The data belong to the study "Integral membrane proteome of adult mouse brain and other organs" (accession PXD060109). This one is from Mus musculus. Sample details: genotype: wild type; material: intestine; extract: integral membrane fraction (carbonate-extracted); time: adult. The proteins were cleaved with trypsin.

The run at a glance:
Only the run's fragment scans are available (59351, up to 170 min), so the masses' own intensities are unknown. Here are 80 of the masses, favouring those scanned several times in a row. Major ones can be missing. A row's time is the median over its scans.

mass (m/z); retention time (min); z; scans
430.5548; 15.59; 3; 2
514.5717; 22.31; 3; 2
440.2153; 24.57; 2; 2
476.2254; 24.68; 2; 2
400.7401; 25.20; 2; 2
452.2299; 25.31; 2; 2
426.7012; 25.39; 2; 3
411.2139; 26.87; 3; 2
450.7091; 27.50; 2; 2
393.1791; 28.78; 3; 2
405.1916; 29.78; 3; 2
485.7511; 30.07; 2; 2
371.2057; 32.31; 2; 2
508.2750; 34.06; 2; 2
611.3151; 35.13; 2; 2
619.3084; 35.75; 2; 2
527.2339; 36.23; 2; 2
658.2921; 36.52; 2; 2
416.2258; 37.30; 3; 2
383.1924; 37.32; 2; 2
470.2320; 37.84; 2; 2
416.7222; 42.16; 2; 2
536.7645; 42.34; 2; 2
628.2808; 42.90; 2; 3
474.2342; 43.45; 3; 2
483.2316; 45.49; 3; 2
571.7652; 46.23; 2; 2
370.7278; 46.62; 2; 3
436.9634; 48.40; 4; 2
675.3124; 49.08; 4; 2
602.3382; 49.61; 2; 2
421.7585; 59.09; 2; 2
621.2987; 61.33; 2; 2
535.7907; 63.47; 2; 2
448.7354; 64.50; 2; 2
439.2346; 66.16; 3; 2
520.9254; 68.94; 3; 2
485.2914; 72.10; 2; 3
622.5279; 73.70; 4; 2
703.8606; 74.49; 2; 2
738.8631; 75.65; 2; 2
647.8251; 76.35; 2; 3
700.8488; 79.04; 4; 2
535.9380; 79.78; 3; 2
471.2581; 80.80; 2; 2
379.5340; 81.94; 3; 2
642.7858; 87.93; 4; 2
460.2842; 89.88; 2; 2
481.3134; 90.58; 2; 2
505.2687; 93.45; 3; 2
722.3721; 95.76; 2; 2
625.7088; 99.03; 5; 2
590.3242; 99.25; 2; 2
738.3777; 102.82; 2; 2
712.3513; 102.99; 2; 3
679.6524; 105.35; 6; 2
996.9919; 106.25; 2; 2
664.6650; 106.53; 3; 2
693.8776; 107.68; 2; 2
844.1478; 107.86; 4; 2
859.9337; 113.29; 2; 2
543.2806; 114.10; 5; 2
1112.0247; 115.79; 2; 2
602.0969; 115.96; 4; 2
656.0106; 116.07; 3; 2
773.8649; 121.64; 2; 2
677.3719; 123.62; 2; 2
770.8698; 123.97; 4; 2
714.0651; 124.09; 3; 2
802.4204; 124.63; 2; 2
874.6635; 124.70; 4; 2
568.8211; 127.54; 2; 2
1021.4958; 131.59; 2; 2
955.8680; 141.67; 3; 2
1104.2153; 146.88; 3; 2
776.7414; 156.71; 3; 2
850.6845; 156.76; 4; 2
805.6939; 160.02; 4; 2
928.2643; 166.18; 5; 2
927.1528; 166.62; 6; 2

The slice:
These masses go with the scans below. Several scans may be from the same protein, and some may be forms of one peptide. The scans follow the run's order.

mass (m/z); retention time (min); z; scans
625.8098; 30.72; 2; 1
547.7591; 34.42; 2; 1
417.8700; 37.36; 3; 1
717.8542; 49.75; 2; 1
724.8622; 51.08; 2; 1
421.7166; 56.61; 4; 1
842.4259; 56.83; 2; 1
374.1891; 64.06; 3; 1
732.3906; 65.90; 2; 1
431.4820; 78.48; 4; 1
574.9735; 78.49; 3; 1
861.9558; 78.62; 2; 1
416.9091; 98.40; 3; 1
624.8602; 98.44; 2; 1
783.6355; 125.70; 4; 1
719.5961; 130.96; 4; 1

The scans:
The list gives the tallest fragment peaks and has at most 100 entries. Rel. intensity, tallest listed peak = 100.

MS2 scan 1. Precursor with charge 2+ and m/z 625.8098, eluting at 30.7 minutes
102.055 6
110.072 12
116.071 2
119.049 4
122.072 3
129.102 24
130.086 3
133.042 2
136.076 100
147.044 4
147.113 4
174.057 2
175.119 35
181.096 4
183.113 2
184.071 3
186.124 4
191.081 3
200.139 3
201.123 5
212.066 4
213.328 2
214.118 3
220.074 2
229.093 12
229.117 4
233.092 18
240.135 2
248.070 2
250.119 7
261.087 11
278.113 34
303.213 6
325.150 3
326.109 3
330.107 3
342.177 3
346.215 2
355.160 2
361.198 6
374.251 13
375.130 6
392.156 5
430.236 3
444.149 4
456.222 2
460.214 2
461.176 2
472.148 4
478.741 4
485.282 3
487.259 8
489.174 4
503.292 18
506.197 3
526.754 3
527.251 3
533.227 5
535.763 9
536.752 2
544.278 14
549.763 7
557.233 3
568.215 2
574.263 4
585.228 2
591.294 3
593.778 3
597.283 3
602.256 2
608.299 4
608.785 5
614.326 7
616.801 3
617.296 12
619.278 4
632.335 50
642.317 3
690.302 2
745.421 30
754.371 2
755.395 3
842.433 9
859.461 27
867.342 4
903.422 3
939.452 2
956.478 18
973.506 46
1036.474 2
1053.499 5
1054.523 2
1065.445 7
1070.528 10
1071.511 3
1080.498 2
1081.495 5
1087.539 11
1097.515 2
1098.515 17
What it could be:
- YNNNLEEAKR (confident)
Marked peaks:
102.055  immonium E
136.076  immonium Y
175.119  y1
200.139  int AK
229.093  int NN
250.119  a2
261.087  b2-NH3
278.113  b2
303.213  y2
342.177  int NNL
374.251  y3
375.130  b3-NH3
392.156  b3
430.236  y7++
456.222  int NNNL
478.741  y8-NH3++
485.282  y4-H2O
487.259  y8++
489.174  b4-NH3
503.292  y4
506.197  b4
535.763  y9-NH3++
544.278  y9++
602.256  b5-NH3
614.326  y5-H2O
616.801  parent-H2O++
617.296  parent-NH3++
619.278  b5
632.335  y5
745.421  y6
842.433  y7-NH3
859.461  y7
956.478  y8-NH3
973.506  y8
1070.528  y9-NH3
1087.539  y9

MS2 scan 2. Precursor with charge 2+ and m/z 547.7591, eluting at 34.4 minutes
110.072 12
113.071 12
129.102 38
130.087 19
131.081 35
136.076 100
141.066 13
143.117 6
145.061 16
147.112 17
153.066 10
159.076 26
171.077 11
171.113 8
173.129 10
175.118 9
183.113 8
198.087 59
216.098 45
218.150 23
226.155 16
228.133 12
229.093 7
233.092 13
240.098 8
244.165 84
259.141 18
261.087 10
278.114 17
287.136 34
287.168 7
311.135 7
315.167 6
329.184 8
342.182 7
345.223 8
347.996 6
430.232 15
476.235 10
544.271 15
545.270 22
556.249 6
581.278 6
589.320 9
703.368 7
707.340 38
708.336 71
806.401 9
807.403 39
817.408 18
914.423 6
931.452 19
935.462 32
Relative to scan 1, the neutral mass is about 156.10 Da lighter. Recurring here: that scan's b2. Moved by the same mass: scan 1's y2 to 147.112 (y1 here), y3 to 218.150 (y2 here), y5 to 476.235 (y4 here), y6 to 589.320 (y5 here), y7 to 703.368 (y6 here).
What it could be:
- YNNNLEEAK (confident)
Marked peaks:
129.102  y1-H2O
130.087  y1-NH3
136.076  immonium Y
147.112  y1
218.150  y2
261.087  b2-NH3
278.114  b2
329.184  y3-H2O
476.235  y4
589.320  y5
703.368  y6
817.408  y7
914.423  y8-NH3
931.452  y8
Likely also present: ASGAVYNGEPK (2+, m/z 546.77): b2 159.076, b3 216.098, y2 244.165, b4 287.136, y4 430.232, y5 544.271, y6 707.340, y7 806.401

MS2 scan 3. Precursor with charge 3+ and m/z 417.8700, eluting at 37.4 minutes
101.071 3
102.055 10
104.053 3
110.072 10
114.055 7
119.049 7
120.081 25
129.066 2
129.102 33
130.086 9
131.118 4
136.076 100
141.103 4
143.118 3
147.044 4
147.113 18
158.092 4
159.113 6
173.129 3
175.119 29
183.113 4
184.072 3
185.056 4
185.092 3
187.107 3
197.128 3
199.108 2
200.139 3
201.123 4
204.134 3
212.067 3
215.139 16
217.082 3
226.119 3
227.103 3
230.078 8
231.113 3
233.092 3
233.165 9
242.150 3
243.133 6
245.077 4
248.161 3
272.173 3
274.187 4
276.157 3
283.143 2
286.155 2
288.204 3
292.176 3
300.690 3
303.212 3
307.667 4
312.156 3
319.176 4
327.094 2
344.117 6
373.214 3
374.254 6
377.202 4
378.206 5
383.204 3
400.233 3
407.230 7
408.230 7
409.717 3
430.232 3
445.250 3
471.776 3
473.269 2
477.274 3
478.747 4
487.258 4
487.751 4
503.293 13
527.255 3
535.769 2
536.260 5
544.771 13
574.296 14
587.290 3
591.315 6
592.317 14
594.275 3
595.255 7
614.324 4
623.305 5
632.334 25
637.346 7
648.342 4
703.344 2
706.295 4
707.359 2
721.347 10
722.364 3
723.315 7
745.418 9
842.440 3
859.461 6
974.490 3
Relative to scan 1, this peptide measures about 0.98 Da heavier. The peaks in common include that scan's y1, y2, y3, y4, y5, y6, y7 and y7++. Shifted by that mass, divided by the ion's charge: that scan's y8 to 974.490, y8++ to 487.751, y9++ to 544.771.
What it could be:
- YNN[Deamidated]NLEEAKR (leaning)
- YN[Deamidated]NNLEEAKR (doubtful)
Marked peaks (first sequence):
102.055  immonium E
136.076  immonium Y
158.092  y1-NH3
175.119  y1
303.212  y2
307.667  y5-H2O++
344.117  int NN[Deamidated]N
373.214  y6++
374.254  y3
430.232  y7++
478.747  y8-H2O++
487.751  y8++
503.293  y4
535.769  y9-H2O++
536.260  y9-NH3++
544.771  y9++
614.324  y5-H2O
632.334  y5
745.418  y6
842.440  y7-NH3
859.461  y7
974.490  y8

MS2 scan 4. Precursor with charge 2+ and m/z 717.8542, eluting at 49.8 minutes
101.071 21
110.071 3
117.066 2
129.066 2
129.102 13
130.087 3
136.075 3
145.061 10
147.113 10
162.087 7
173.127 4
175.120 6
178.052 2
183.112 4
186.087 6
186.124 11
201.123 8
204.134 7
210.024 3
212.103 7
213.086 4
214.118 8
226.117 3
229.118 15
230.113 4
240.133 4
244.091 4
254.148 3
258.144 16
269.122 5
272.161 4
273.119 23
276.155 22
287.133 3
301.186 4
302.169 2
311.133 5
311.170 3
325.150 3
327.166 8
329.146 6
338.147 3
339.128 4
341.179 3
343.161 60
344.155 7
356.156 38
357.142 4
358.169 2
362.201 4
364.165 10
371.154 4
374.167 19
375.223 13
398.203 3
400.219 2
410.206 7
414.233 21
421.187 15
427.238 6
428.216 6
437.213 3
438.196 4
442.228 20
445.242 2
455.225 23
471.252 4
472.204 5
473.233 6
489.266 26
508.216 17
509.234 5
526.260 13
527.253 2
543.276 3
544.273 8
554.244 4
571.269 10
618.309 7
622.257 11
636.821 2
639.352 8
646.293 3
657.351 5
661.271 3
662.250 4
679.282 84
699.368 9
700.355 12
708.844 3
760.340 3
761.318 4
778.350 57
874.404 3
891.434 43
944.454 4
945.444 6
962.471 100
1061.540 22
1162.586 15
What it could be:
- SGQTVALVGNSGC[Carbamidomethyl]GK (confident)
Marked peaks:
101.071  immonium Q
117.066  a2
129.102  y1-H2O
130.087  y1-NH3
145.061  b2
147.113  y1
173.127  int TV-CO
183.112  int TV-H2O
186.087  int GQ
186.124  y2-H2O
201.123  int TV
204.134  y2
212.103  int QT-H2O
230.113  int QT
254.148  int TVA-H2O
269.122  int GQT-H2O
272.161  int TVA
273.119  b3
287.133  int GQT
356.156  b4-H2O
357.142  b4-NH3
358.169  int VGNS
364.165  y3
374.167  b4
400.219  int QTVA
421.187  y4
437.213  y9-H2O++
445.242  a5
455.225  b5-H2O
473.233  b5
508.216  y5
526.260  b6-H2O
544.273  b6
622.257  y6
636.821  y13-H2O++
657.351  b7
661.271  y7-H2O
662.250  y7-NH3
679.282  y7
708.844  parent-H2O++
760.340  y8-H2O
761.318  y8-NH3
778.350  y8
874.404  y9-NH3
891.434  y9
944.454  y10-H2O
945.444  y10-NH3
962.471  y10
1061.540  y11
1162.586  y12

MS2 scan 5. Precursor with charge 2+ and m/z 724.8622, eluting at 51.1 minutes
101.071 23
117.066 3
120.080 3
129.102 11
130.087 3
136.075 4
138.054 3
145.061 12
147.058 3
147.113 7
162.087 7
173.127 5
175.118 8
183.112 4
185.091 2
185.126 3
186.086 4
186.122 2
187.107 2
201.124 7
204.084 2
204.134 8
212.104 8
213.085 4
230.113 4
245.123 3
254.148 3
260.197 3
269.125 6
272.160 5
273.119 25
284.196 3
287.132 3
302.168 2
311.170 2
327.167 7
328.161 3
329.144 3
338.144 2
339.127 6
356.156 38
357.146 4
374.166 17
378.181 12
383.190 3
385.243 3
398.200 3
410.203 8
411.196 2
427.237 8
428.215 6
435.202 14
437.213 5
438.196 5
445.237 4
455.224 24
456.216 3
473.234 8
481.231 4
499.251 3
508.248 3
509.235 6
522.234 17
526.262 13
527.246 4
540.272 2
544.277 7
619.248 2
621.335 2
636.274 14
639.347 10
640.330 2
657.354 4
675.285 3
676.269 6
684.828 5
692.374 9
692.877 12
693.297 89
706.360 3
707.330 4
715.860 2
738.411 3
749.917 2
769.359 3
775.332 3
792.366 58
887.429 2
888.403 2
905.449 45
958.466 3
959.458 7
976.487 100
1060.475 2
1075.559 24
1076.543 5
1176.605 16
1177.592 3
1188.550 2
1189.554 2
Against scan 4, the neutral mass is about 14.02 Da heavier. Shared peaks include scan 4's b2, b3, b4, b5, b6, b7, y1 and y2. Shifted by that mass: that scan's y3 to 378.181, y4 to 435.202, y5 to 522.234, y6 to 636.274, y7 to 693.297.
What it could be:
- SGQTVALVGNSGC[Propionamide]GK (fairly confident)
Marked peaks:
101.071  immonium Q
117.066  a2
129.102  y1-H2O
130.087  y1-NH3
145.061  b2
147.113  y1
173.127  int TV-CO
183.112  int TV-H2O
185.126  int AL
186.086  int GQ
186.122  y2-H2O
187.107  y2-NH3
201.124  int TV
204.134  y2
212.104  int QT-H2O
230.113  int QT
245.123  a3
254.148  int TVA-H2O
269.125  int GQT-H2O
272.160  int TVA
273.119  b3
284.196  int VAL
287.132  int GQT
338.144  y7-H2O++
356.156  b4-H2O
374.166  b4
378.181  y3
385.243  int TVAL
435.202  y4
445.237  a5
455.224  b5-H2O
473.234  b5
522.234  y5
526.262  b6-H2O
527.246  b6-NH3
544.277  b6
619.248  y6-NH3
636.274  y6
639.347  b7-H2O
640.330  b7-NH3
657.354  b7
675.285  y7-H2O
676.269  y7-NH3
693.297  y7
715.860  parent-H2O++
738.411  b8-H2O
775.332  y8-NH3
792.366  y8
905.449  y9
959.458  y10-NH3
976.487  y10
1075.559  y11
1176.605  y12

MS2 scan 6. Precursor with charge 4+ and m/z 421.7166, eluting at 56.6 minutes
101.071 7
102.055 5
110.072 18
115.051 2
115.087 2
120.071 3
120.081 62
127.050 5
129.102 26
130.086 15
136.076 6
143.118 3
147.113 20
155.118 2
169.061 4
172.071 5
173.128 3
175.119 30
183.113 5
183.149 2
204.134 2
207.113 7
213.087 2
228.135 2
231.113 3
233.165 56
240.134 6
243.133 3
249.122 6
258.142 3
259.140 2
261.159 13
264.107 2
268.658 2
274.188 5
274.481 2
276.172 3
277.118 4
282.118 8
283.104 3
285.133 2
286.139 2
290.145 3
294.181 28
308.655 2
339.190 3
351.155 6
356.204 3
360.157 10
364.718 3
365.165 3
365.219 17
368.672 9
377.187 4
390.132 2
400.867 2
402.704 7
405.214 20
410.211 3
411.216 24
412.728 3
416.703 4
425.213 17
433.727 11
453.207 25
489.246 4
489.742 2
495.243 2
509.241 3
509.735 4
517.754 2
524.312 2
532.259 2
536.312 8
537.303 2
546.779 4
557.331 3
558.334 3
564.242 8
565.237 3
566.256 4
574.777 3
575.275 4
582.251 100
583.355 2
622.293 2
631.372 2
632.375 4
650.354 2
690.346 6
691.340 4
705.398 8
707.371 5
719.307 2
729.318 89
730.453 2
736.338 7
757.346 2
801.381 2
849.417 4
What it could be:
- SGHKPDNIQGNLEFK (confident)
Marked peaks:
101.071  immonium Q
102.055  immonium E
110.072  immonium H
120.081  immonium F
127.050  b2-H2O
129.102  y1-H2O
130.086  y1-NH3
147.113  y1
264.107  b3-H2O
268.658  y4++
276.172  y2-H2O
282.118  b3
294.181  y2
360.157  b7-NH3++
368.672  b7++
405.214  y3-H2O
410.211  b4
416.703  b8-NH3++
425.213  b8++
489.246  b9++
509.241  b10-NH3++
517.754  b10++
536.312  y4
566.256  b11-NH3++
574.777  b11++
575.275  b11++ 13C
622.293  b6
650.354  y5
690.346  y6-NH3
707.371  y6
719.307  b7-NH3
736.338  b7
849.417  b8

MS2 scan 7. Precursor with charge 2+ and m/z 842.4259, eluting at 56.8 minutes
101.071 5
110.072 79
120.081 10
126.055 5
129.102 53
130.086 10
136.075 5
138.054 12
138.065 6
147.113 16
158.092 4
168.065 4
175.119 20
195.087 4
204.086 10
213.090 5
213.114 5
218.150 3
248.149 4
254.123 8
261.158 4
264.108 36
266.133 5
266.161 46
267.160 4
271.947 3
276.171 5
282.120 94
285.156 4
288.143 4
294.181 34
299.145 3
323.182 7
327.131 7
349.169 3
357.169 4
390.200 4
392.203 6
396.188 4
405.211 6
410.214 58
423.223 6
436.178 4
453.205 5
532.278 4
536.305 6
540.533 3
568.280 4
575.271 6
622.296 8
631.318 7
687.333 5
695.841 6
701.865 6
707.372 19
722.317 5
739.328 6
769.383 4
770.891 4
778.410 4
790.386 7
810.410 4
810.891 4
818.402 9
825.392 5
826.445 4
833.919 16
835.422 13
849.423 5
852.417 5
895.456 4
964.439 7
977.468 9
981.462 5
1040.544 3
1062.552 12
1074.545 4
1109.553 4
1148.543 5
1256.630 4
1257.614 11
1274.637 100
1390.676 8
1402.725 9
The same neutral mass as scan 6, at another charge and at about the same time. Shared peaks include scan 6's b3, b4, b6, b8, y1, y2, y4 and y6.
What it could be:
- SGHKPDNIQGNLEFK (confident)
Marked peaks:
101.071  immonium Q
110.072  immonium H
120.081  immonium F
129.102  y1-H2O
130.086  y1-NH3
147.113  y1
195.087  int GH
254.123  a3
264.108  b3-H2O
266.161  int HK
276.171  y2-H2O
282.120  b3
285.156  int GNL
294.181  y2
323.182  int GHK
327.131  int PDN
390.200  int LEF
392.203  b4-H2O
405.211  y3-H2O
410.214  b4
423.223  y3
536.305  y4
622.296  b6
631.318  b12++
687.333  b13-NH3++
695.841  b13++
701.865  y12++
707.372  y6
769.383  b14++
790.386  y14-NH3++
818.402  y7-NH3
833.919  parent-NH3++
835.422  y7
849.423  b8
977.468  b9
1062.552  y9
1148.543  b11
1256.630  y11-H2O
1257.614  y11-NH3
1274.637  y11
1390.676  b13
1402.725  y12

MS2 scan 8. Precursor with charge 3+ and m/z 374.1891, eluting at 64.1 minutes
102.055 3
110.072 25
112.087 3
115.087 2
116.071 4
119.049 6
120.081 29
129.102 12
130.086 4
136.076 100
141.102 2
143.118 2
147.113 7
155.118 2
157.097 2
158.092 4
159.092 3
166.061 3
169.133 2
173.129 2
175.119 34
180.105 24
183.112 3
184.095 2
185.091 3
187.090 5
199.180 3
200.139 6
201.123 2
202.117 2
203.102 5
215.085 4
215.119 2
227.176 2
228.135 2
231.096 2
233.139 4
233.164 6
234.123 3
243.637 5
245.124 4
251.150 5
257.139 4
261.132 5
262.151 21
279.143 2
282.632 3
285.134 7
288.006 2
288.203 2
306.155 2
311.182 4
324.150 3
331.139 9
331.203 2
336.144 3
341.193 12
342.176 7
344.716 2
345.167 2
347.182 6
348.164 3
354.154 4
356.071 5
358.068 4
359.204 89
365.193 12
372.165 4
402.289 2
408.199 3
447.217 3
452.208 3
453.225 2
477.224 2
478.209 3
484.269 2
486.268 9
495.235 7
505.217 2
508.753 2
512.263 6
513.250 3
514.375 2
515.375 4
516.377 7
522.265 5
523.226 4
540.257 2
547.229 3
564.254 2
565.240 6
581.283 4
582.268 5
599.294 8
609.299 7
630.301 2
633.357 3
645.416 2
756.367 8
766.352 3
What it could be:
- NIHFSYPSR (confident)
Marked peaks:
110.072  immonium H
112.087  immonium R-NH3
120.081  immonium F
136.076  immonium Y
157.097  int PS-CO
158.092  y1-NH3
175.119  y1
180.105  y3++
185.091  int PS
200.139  a2
228.135  b2
245.124  y2-NH3
251.150  int IH
257.139  int HF-CO
262.151  y2
285.134  int HF
341.193  y3-H2O
342.176  y3-NH3
347.182  b3-H2O
348.164  b3-NH3
354.154  int HFS-H2O
359.204  y3
365.193  b3
372.165  int HFS
447.217  y7++
484.269  a4
495.235  b4-NH3
512.263  b4
522.265  y4
581.283  b5-H2O
582.268  b5-NH3
599.294  b5
609.299  y5
756.367  y6

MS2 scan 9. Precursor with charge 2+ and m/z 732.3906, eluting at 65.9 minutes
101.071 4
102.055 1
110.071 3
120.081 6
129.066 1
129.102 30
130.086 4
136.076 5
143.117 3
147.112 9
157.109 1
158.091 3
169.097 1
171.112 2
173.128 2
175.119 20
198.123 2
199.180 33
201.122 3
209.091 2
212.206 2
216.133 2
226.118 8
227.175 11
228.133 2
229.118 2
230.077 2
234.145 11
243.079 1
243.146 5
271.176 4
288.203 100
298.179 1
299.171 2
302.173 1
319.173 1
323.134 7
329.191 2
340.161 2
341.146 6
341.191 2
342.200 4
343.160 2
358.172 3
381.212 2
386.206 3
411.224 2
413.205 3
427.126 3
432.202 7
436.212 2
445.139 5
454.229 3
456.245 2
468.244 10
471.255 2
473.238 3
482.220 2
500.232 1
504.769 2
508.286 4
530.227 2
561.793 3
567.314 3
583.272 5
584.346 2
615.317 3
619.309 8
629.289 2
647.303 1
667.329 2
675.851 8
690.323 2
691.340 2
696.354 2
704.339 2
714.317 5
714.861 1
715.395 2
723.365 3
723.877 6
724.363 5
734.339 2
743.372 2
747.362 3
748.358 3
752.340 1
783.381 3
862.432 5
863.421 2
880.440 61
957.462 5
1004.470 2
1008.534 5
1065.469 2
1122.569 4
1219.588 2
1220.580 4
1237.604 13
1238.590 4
What it could be:
- IIDNKPSIDSFSK (confident)
Marked peaks:
120.081  immonium F
129.102  y1-H2O
130.086  y1-NH3
147.112  y1
173.128  int SI-CO
199.180  a2
201.122  int SI
216.133  y2-H2O
227.175  b2
229.118  int ID
230.077  int DN
234.145  y2
243.146  int NK
342.200  b3
343.160  int IDN
358.172  int DNK
381.212  y3
413.205  int PSID
456.245  b4
468.244  y4
471.255  int IDNK
500.232  int PSIDS
504.769  y9++
561.793  y10++
567.314  b5-NH3
583.272  y5
584.346  b5
619.309  y11++
647.303  int PSIDSF
667.329  y12-NH3++
675.851  y12++
696.354  y6
723.877  parent-NH3++
783.381  y7
862.432  y8-H2O
863.421  y8-NH3
880.440  y8
1008.534  y9
1122.569  y10
1219.588  y11-H2O
1220.580  y11-NH3
1237.604  y11

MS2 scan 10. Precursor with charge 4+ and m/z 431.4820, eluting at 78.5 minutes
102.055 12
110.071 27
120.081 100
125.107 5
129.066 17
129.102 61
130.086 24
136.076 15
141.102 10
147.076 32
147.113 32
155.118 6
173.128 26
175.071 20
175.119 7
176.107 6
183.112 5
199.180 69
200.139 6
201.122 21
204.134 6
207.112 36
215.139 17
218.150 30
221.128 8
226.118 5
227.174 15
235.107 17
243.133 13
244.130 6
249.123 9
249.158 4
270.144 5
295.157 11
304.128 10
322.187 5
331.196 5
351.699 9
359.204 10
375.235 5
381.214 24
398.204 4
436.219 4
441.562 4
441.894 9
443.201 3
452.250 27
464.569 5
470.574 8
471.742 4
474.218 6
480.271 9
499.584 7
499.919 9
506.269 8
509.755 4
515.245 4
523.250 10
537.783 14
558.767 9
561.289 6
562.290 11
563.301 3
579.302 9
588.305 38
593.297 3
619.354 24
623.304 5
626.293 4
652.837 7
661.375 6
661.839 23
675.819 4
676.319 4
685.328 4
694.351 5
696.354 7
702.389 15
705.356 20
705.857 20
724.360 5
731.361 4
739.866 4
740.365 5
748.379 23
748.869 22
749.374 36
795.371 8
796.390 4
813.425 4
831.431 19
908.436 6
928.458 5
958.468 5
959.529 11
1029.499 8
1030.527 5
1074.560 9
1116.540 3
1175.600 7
What it could be:
- ILSSFTDKELHAYAK (confident)
Marked peaks:
102.055  immonium E
110.071  immonium H
120.081  immonium F
129.102  y1-H2O
130.086  y1-NH3
136.076  immonium Y
147.076  int SS-CO
147.113  y1
175.071  int SS
199.180  a2
200.139  y2-H2O
201.122  y2-NH3
207.112  int SF-CO
215.139  int EL-CO
218.150  y2
221.128  int FT-CO
227.174  b2
235.107  int SF
243.133  int EL
244.130  int DK
249.123  int FT
295.157  y5++
322.187  int LHA
351.699  y6++
381.214  y3
441.562  y11+++
443.201  int HAYA
452.250  y4
470.574  y12+++
474.218  int TDKE
480.271  y8++
499.584  y13+++
499.919  y13+++ 13C
537.783  y9++
579.302  y10-H2O++
588.305  y10++
652.837  y11-H2O++
661.839  y11++
696.354  y12-H2O++
702.389  y6
705.356  y12++
705.857  y12++ 13C
739.866  y13-H2O++
740.365  y13-NH3++
748.869  y13++
749.374  y13++ 13C
813.425  y7-H2O
831.431  y7
959.529  y8
1074.560  y9
1175.600  y10

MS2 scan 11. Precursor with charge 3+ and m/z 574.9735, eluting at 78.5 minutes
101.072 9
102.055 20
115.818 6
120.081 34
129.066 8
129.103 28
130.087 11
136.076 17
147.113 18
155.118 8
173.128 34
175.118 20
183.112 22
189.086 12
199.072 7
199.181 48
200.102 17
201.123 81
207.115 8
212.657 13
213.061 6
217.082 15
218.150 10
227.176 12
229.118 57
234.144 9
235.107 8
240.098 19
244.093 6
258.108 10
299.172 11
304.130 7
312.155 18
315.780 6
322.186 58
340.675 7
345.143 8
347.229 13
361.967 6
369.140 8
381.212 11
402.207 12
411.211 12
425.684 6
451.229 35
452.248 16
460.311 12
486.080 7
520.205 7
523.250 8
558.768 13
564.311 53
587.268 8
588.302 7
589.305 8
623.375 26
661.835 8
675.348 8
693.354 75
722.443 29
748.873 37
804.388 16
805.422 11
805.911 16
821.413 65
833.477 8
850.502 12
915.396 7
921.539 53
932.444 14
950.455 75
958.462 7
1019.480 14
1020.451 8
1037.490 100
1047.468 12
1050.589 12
Same neutral mass as scan 10, at another charge and at about the same time. Recurring here: that scan's b2, y1, y2, y3, y4, y10++, y11++ and y13++.
What it could be:
- ILSSFTDKELHAYAK (confident)
Marked peaks:
102.055  immonium E
120.081  immonium F
129.103  y1-H2O
130.087  y1-NH3
136.076  immonium Y
147.113  y1
199.181  a2
201.123  y2-NH3
218.150  y2
227.176  b2
381.212  y3
452.248  y4
588.302  y10++
589.305  y5
661.835  y11++
748.873  y13++
805.422  y14++
Likely also present: LSEQELEFR (2+, m/z 575.79): y1 175.118, y2 322.186, y3 451.229, y4 564.311, b5 587.268, y5 693.354, y6 821.413, y7 950.455, y8 1037.490

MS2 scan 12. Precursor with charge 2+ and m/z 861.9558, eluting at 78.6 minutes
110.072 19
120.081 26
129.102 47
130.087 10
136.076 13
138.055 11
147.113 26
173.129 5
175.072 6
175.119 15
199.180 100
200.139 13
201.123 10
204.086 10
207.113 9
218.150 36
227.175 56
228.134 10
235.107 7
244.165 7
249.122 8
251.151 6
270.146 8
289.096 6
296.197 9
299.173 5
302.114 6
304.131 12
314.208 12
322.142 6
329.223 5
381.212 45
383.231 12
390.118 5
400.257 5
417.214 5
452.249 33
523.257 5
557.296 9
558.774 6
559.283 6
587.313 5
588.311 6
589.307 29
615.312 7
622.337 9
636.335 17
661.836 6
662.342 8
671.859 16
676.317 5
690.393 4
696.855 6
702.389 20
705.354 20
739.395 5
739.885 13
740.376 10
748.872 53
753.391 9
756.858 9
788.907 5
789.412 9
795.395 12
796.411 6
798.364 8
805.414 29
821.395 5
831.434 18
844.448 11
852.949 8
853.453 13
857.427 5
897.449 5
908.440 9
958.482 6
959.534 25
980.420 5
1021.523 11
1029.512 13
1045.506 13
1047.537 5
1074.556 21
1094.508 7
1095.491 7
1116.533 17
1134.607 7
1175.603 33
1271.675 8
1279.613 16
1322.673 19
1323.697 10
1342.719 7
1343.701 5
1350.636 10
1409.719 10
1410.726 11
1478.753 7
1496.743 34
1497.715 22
The same neutral mass as scan 11, in a different charge state and at about the same time. Shared peaks include that scan's y2, y3, y4, y5, y10++, y11++, y13++ and y14++.
What it could be:
- ILSSFTDKELHAYAK (confident)
Marked peaks:
110.072  immonium H
120.081  immonium F
129.102  y1-H2O
130.087  y1-NH3
136.076  immonium Y
147.113  y1
175.072  int SS
199.180  a2
200.139  y2-H2O
201.123  y2-NH3
207.113  int SF-CO
218.150  y2
227.175  b2
235.107  int SF
249.122  int FT
251.151  int LH
296.197  b3-H2O
304.131  int SSF-H2O
314.208  b3
322.142  int SSF
381.212  y3
383.231  b4-H2O
452.249  y4
559.283  b10-NH3++
588.311  y10++
589.307  y5
636.335  b11++
661.836  y11++
662.342  y11++ 13C
671.859  b12++
696.855  y12-NH3++
702.389  y6
705.354  y12++
748.872  y13++
753.391  b13++
788.907  b14++
789.412  b14++ 13C
796.411  y14-H2O++
805.414  y14++
831.434  y7
852.949  parent-H2O++
853.453  parent-NH3++
959.534  y8
1021.523  b9
1074.556  y9
1134.607  b10
1175.603  y10
1271.675  b11
1322.673  y11
1342.719  b12
1409.719  y12
1410.726  y12 13C
1478.753  y13-H2O
1496.743  y13

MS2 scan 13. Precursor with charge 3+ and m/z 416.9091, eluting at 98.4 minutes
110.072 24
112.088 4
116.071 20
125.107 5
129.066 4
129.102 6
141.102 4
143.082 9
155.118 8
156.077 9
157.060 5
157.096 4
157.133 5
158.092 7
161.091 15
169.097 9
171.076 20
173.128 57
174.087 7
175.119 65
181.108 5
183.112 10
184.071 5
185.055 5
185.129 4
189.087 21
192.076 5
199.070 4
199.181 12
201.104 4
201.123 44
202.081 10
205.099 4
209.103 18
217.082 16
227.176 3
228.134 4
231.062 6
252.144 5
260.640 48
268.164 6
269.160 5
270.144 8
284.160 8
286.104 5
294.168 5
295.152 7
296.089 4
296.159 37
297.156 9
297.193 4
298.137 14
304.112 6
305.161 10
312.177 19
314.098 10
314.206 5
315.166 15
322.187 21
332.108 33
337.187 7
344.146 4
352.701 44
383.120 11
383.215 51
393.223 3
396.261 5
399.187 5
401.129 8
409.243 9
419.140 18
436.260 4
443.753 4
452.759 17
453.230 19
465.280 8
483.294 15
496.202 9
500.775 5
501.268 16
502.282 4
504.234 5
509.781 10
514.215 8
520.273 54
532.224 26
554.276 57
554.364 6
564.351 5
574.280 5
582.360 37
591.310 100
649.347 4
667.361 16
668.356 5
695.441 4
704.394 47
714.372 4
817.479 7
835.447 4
What it could be:
- KPAVSVLTMFR (confident)
Marked peaks:
112.088  immonium R-NH3
158.092  y1-NH3
175.119  y1
297.193  b3
305.161  y2-NH3
322.187  y2
396.261  b4
453.230  y3
465.280  b5-H2O
483.294  b5
554.276  y4
554.364  a6
564.351  b6-H2O
582.360  b6
649.347  y5-H2O
667.361  y5
695.441  b7
835.447  y7-H2O
Likely also present: LSTDDLNSLIAHAHR (4+, m/z 416.47): b2 201.123, y2 312.177, y3 383.215, y4 520.273, b5 532.224, y5 591.310, y6 704.394, y7 817.479

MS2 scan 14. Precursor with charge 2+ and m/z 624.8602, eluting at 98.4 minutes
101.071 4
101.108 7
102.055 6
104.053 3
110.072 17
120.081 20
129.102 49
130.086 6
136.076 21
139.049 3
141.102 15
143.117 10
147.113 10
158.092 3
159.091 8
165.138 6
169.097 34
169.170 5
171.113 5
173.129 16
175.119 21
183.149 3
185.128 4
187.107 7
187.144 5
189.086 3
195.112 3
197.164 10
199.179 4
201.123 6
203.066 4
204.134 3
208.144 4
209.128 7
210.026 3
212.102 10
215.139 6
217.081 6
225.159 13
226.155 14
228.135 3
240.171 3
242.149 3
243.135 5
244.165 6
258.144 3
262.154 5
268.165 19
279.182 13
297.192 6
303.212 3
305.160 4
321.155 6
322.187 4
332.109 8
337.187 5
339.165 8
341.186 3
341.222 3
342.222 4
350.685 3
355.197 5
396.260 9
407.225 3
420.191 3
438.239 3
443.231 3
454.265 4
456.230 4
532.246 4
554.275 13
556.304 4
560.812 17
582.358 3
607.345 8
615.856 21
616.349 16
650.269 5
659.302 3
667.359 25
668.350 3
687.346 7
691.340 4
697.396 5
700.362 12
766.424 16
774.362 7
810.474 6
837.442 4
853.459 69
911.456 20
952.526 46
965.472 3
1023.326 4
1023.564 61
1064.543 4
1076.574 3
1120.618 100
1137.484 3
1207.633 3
The same neutral mass as scan 13, at another charge and at about the same time. Recurring here: scan 13's b3, b4, b6, y1, y2, y4 and y5.
What it could be:
- KPAVSVLTMFR (confident)
Marked peaks:
101.108  a1
104.053  immonium M
120.081  immonium F
141.102  int PA-CO
143.117  int AV-CO
158.092  y1-NH3
169.097  int PA
171.113  int AV
175.119  y1
187.107  int VS
187.144  int LT-CO
208.144  b2-H2O
209.128  b2-NH3
215.139  int LT
226.155  b2
242.149  b5++
258.144  int AVS
268.165  int PAV
279.182  b3-H2O
297.192  b3
305.160  y2-NH3
322.187  y2
355.197  int PAVS
396.260  b4
454.265  int PAVSV
554.275  y4
560.812  y10++
582.358  b6
615.856  parent-H2O++
616.349  parent-NH3++
667.359  y5
766.424  y6
853.459  y7
952.526  y8
1023.564  y9
1120.618  y10

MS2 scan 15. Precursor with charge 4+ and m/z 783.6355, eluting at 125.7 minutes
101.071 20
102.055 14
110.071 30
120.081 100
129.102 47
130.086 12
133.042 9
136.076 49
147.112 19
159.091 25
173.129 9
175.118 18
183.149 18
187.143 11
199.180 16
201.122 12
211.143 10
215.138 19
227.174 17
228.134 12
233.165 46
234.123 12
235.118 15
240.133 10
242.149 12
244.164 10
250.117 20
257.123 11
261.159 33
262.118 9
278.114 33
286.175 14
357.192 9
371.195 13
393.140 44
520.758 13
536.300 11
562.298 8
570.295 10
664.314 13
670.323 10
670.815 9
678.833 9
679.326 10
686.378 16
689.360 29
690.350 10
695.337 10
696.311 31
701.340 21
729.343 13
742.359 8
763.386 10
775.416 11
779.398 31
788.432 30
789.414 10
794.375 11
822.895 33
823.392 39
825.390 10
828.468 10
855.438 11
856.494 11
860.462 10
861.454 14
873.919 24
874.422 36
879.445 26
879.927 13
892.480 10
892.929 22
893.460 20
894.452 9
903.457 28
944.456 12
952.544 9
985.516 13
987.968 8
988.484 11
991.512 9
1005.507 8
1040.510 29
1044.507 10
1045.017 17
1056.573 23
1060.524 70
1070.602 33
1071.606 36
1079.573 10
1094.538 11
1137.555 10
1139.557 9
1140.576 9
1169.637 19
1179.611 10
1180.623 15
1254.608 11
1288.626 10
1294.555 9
What it could be:
- QKFFHAIMNQEIGWFDVHDVGELNTR (fairly confident)
Marked peaks:
101.071  a1
102.055  immonium E
110.071  immonium H
120.081  b2-H2O++
159.091  immonium W
175.118  y1
240.133  b2-NH3
357.192  int IGW
371.195  b6-H2O++
520.758  y9++
570.295  y10++
678.833  b11-H2O++
679.326  b11-NH3++
689.360  y6
701.340  y12++
742.359  b6-NH3
788.432  y7
794.375  y13++
822.895  y14++
823.392  y14++ 13C
855.438  b7-NH3
879.445  y15++
903.457  y8
985.516  b8-H2O
987.968  b16-H2O++
1040.510  y9
1044.507  parent+++
1254.608  y11

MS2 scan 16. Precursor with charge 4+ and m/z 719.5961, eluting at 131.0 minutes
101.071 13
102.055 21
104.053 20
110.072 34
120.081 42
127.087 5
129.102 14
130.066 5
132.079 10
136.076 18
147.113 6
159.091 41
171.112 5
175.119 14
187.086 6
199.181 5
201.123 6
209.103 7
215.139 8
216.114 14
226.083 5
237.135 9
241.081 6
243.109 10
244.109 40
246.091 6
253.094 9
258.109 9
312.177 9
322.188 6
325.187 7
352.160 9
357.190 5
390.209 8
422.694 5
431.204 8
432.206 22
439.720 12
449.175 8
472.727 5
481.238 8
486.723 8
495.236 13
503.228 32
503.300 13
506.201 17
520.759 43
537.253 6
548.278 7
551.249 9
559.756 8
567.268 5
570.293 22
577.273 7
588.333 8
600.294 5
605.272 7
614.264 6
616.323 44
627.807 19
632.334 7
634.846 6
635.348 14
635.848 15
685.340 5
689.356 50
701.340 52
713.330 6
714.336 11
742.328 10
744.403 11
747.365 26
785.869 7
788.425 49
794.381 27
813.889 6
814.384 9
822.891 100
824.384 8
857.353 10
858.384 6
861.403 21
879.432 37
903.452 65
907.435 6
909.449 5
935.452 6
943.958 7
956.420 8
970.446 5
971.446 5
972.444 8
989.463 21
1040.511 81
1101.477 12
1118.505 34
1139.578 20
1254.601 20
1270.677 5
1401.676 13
Relative to scan 15, the neutral mass is about 256.16 Da lighter. The peaks in common include scan 15's y9, y9++, y10++, y11, y12++, y13++, y14++ and y15++.
What it could be:
- FFHAIMNQEIGWFDVHDVGELNTR (confident)
Marked peaks:
101.071  immonium Q
102.055  immonium E
104.053  immonium M
110.072  immonium H
120.081  immonium F
159.091  immonium W
171.112  int IG
175.119  y1
209.103  int HA
216.114  int GW-CO
237.135  int VH
243.109  int NQ
244.109  int GW
246.091  int MN
253.094  int HD
258.109  int QE
322.188  int HAI
352.160  int DVH
357.190  int IGW
390.209  y3
422.694  b7-NH3++
431.204  b7++
432.206  b3
486.723  b8-NH3++
495.236  b8++
506.201  int GWFD
520.759  y9++
551.249  b9-NH3++
559.756  b9++
570.293  y10++
588.333  a5
616.323  b5
627.807  y11++
632.334  y5
689.356  y6
701.340  y12++
747.365  b6
785.869  y13-NH3++
788.425  y7
794.381  y13++
813.889  y14-H2O++
814.384  y14-NH3++
822.891  y14++
861.403  b7
879.432  y15++
903.452  y8
943.958  y16++
971.446  b8-H2O
972.444  b8-NH3
989.463  b8
1040.511  y9
1101.477  b9-NH3
1118.505  b9
1139.578  y10
1254.601  y11
1401.676  y12

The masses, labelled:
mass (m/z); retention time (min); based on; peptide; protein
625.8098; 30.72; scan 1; YNNNLEEAKR; Abcb1a
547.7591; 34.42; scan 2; YNNNLEEAK; Abcb1a
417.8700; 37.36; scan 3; YNN[Deamidated]NLEEAKR (site uncertain); Abcb1a
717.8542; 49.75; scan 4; SGQTVALVGNSGC[Carbamidomethyl]GK; Abcb1a (or a close relative)
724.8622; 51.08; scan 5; SGQTVALVGNSGC[Propionamide]GK; Abcb1a (or a close relative)
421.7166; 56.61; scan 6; SGHKPDNIQGNLEFK; Abcb1a
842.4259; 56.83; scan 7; SGHKPDNIQGNLEFK; Abcb1a
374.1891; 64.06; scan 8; NIHFSYPSR; Abcb1a
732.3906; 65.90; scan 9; IIDNKPSIDSFSK; Abcb1a
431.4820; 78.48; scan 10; ILSSFTDKELHAYAK; Abcb1a
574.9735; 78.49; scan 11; ILSSFTDKELHAYAK; Abcb1a
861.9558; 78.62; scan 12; ILSSFTDKELHAYAK; Abcb1a
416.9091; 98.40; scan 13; KPAVSVLTMFR; Abcb1a
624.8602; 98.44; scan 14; KPAVSVLTMFR; Abcb1a
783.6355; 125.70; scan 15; QKFFHAIMNQEIGWFDVHDVGELNTR; Abcb1a (or a close relative)
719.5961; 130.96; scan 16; FFHAIMNQEIGWFDVHDVGELNTR; Abcb1a (or a close relative)

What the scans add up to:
- Scans 1, 2, 3, 4, 5, 6, 7, 8, 9, 10, 11, 12, 13, 14, 15 and 16: 10 peptides of ATP-dependent translocase ABCB1 (Abcb1a, P21447). These scans cover residues 30-40, 145-170, 231-245, 273-282, 364-400 and 415-429 of its 1276 residues. 3 of the peptides could also come from a close relative.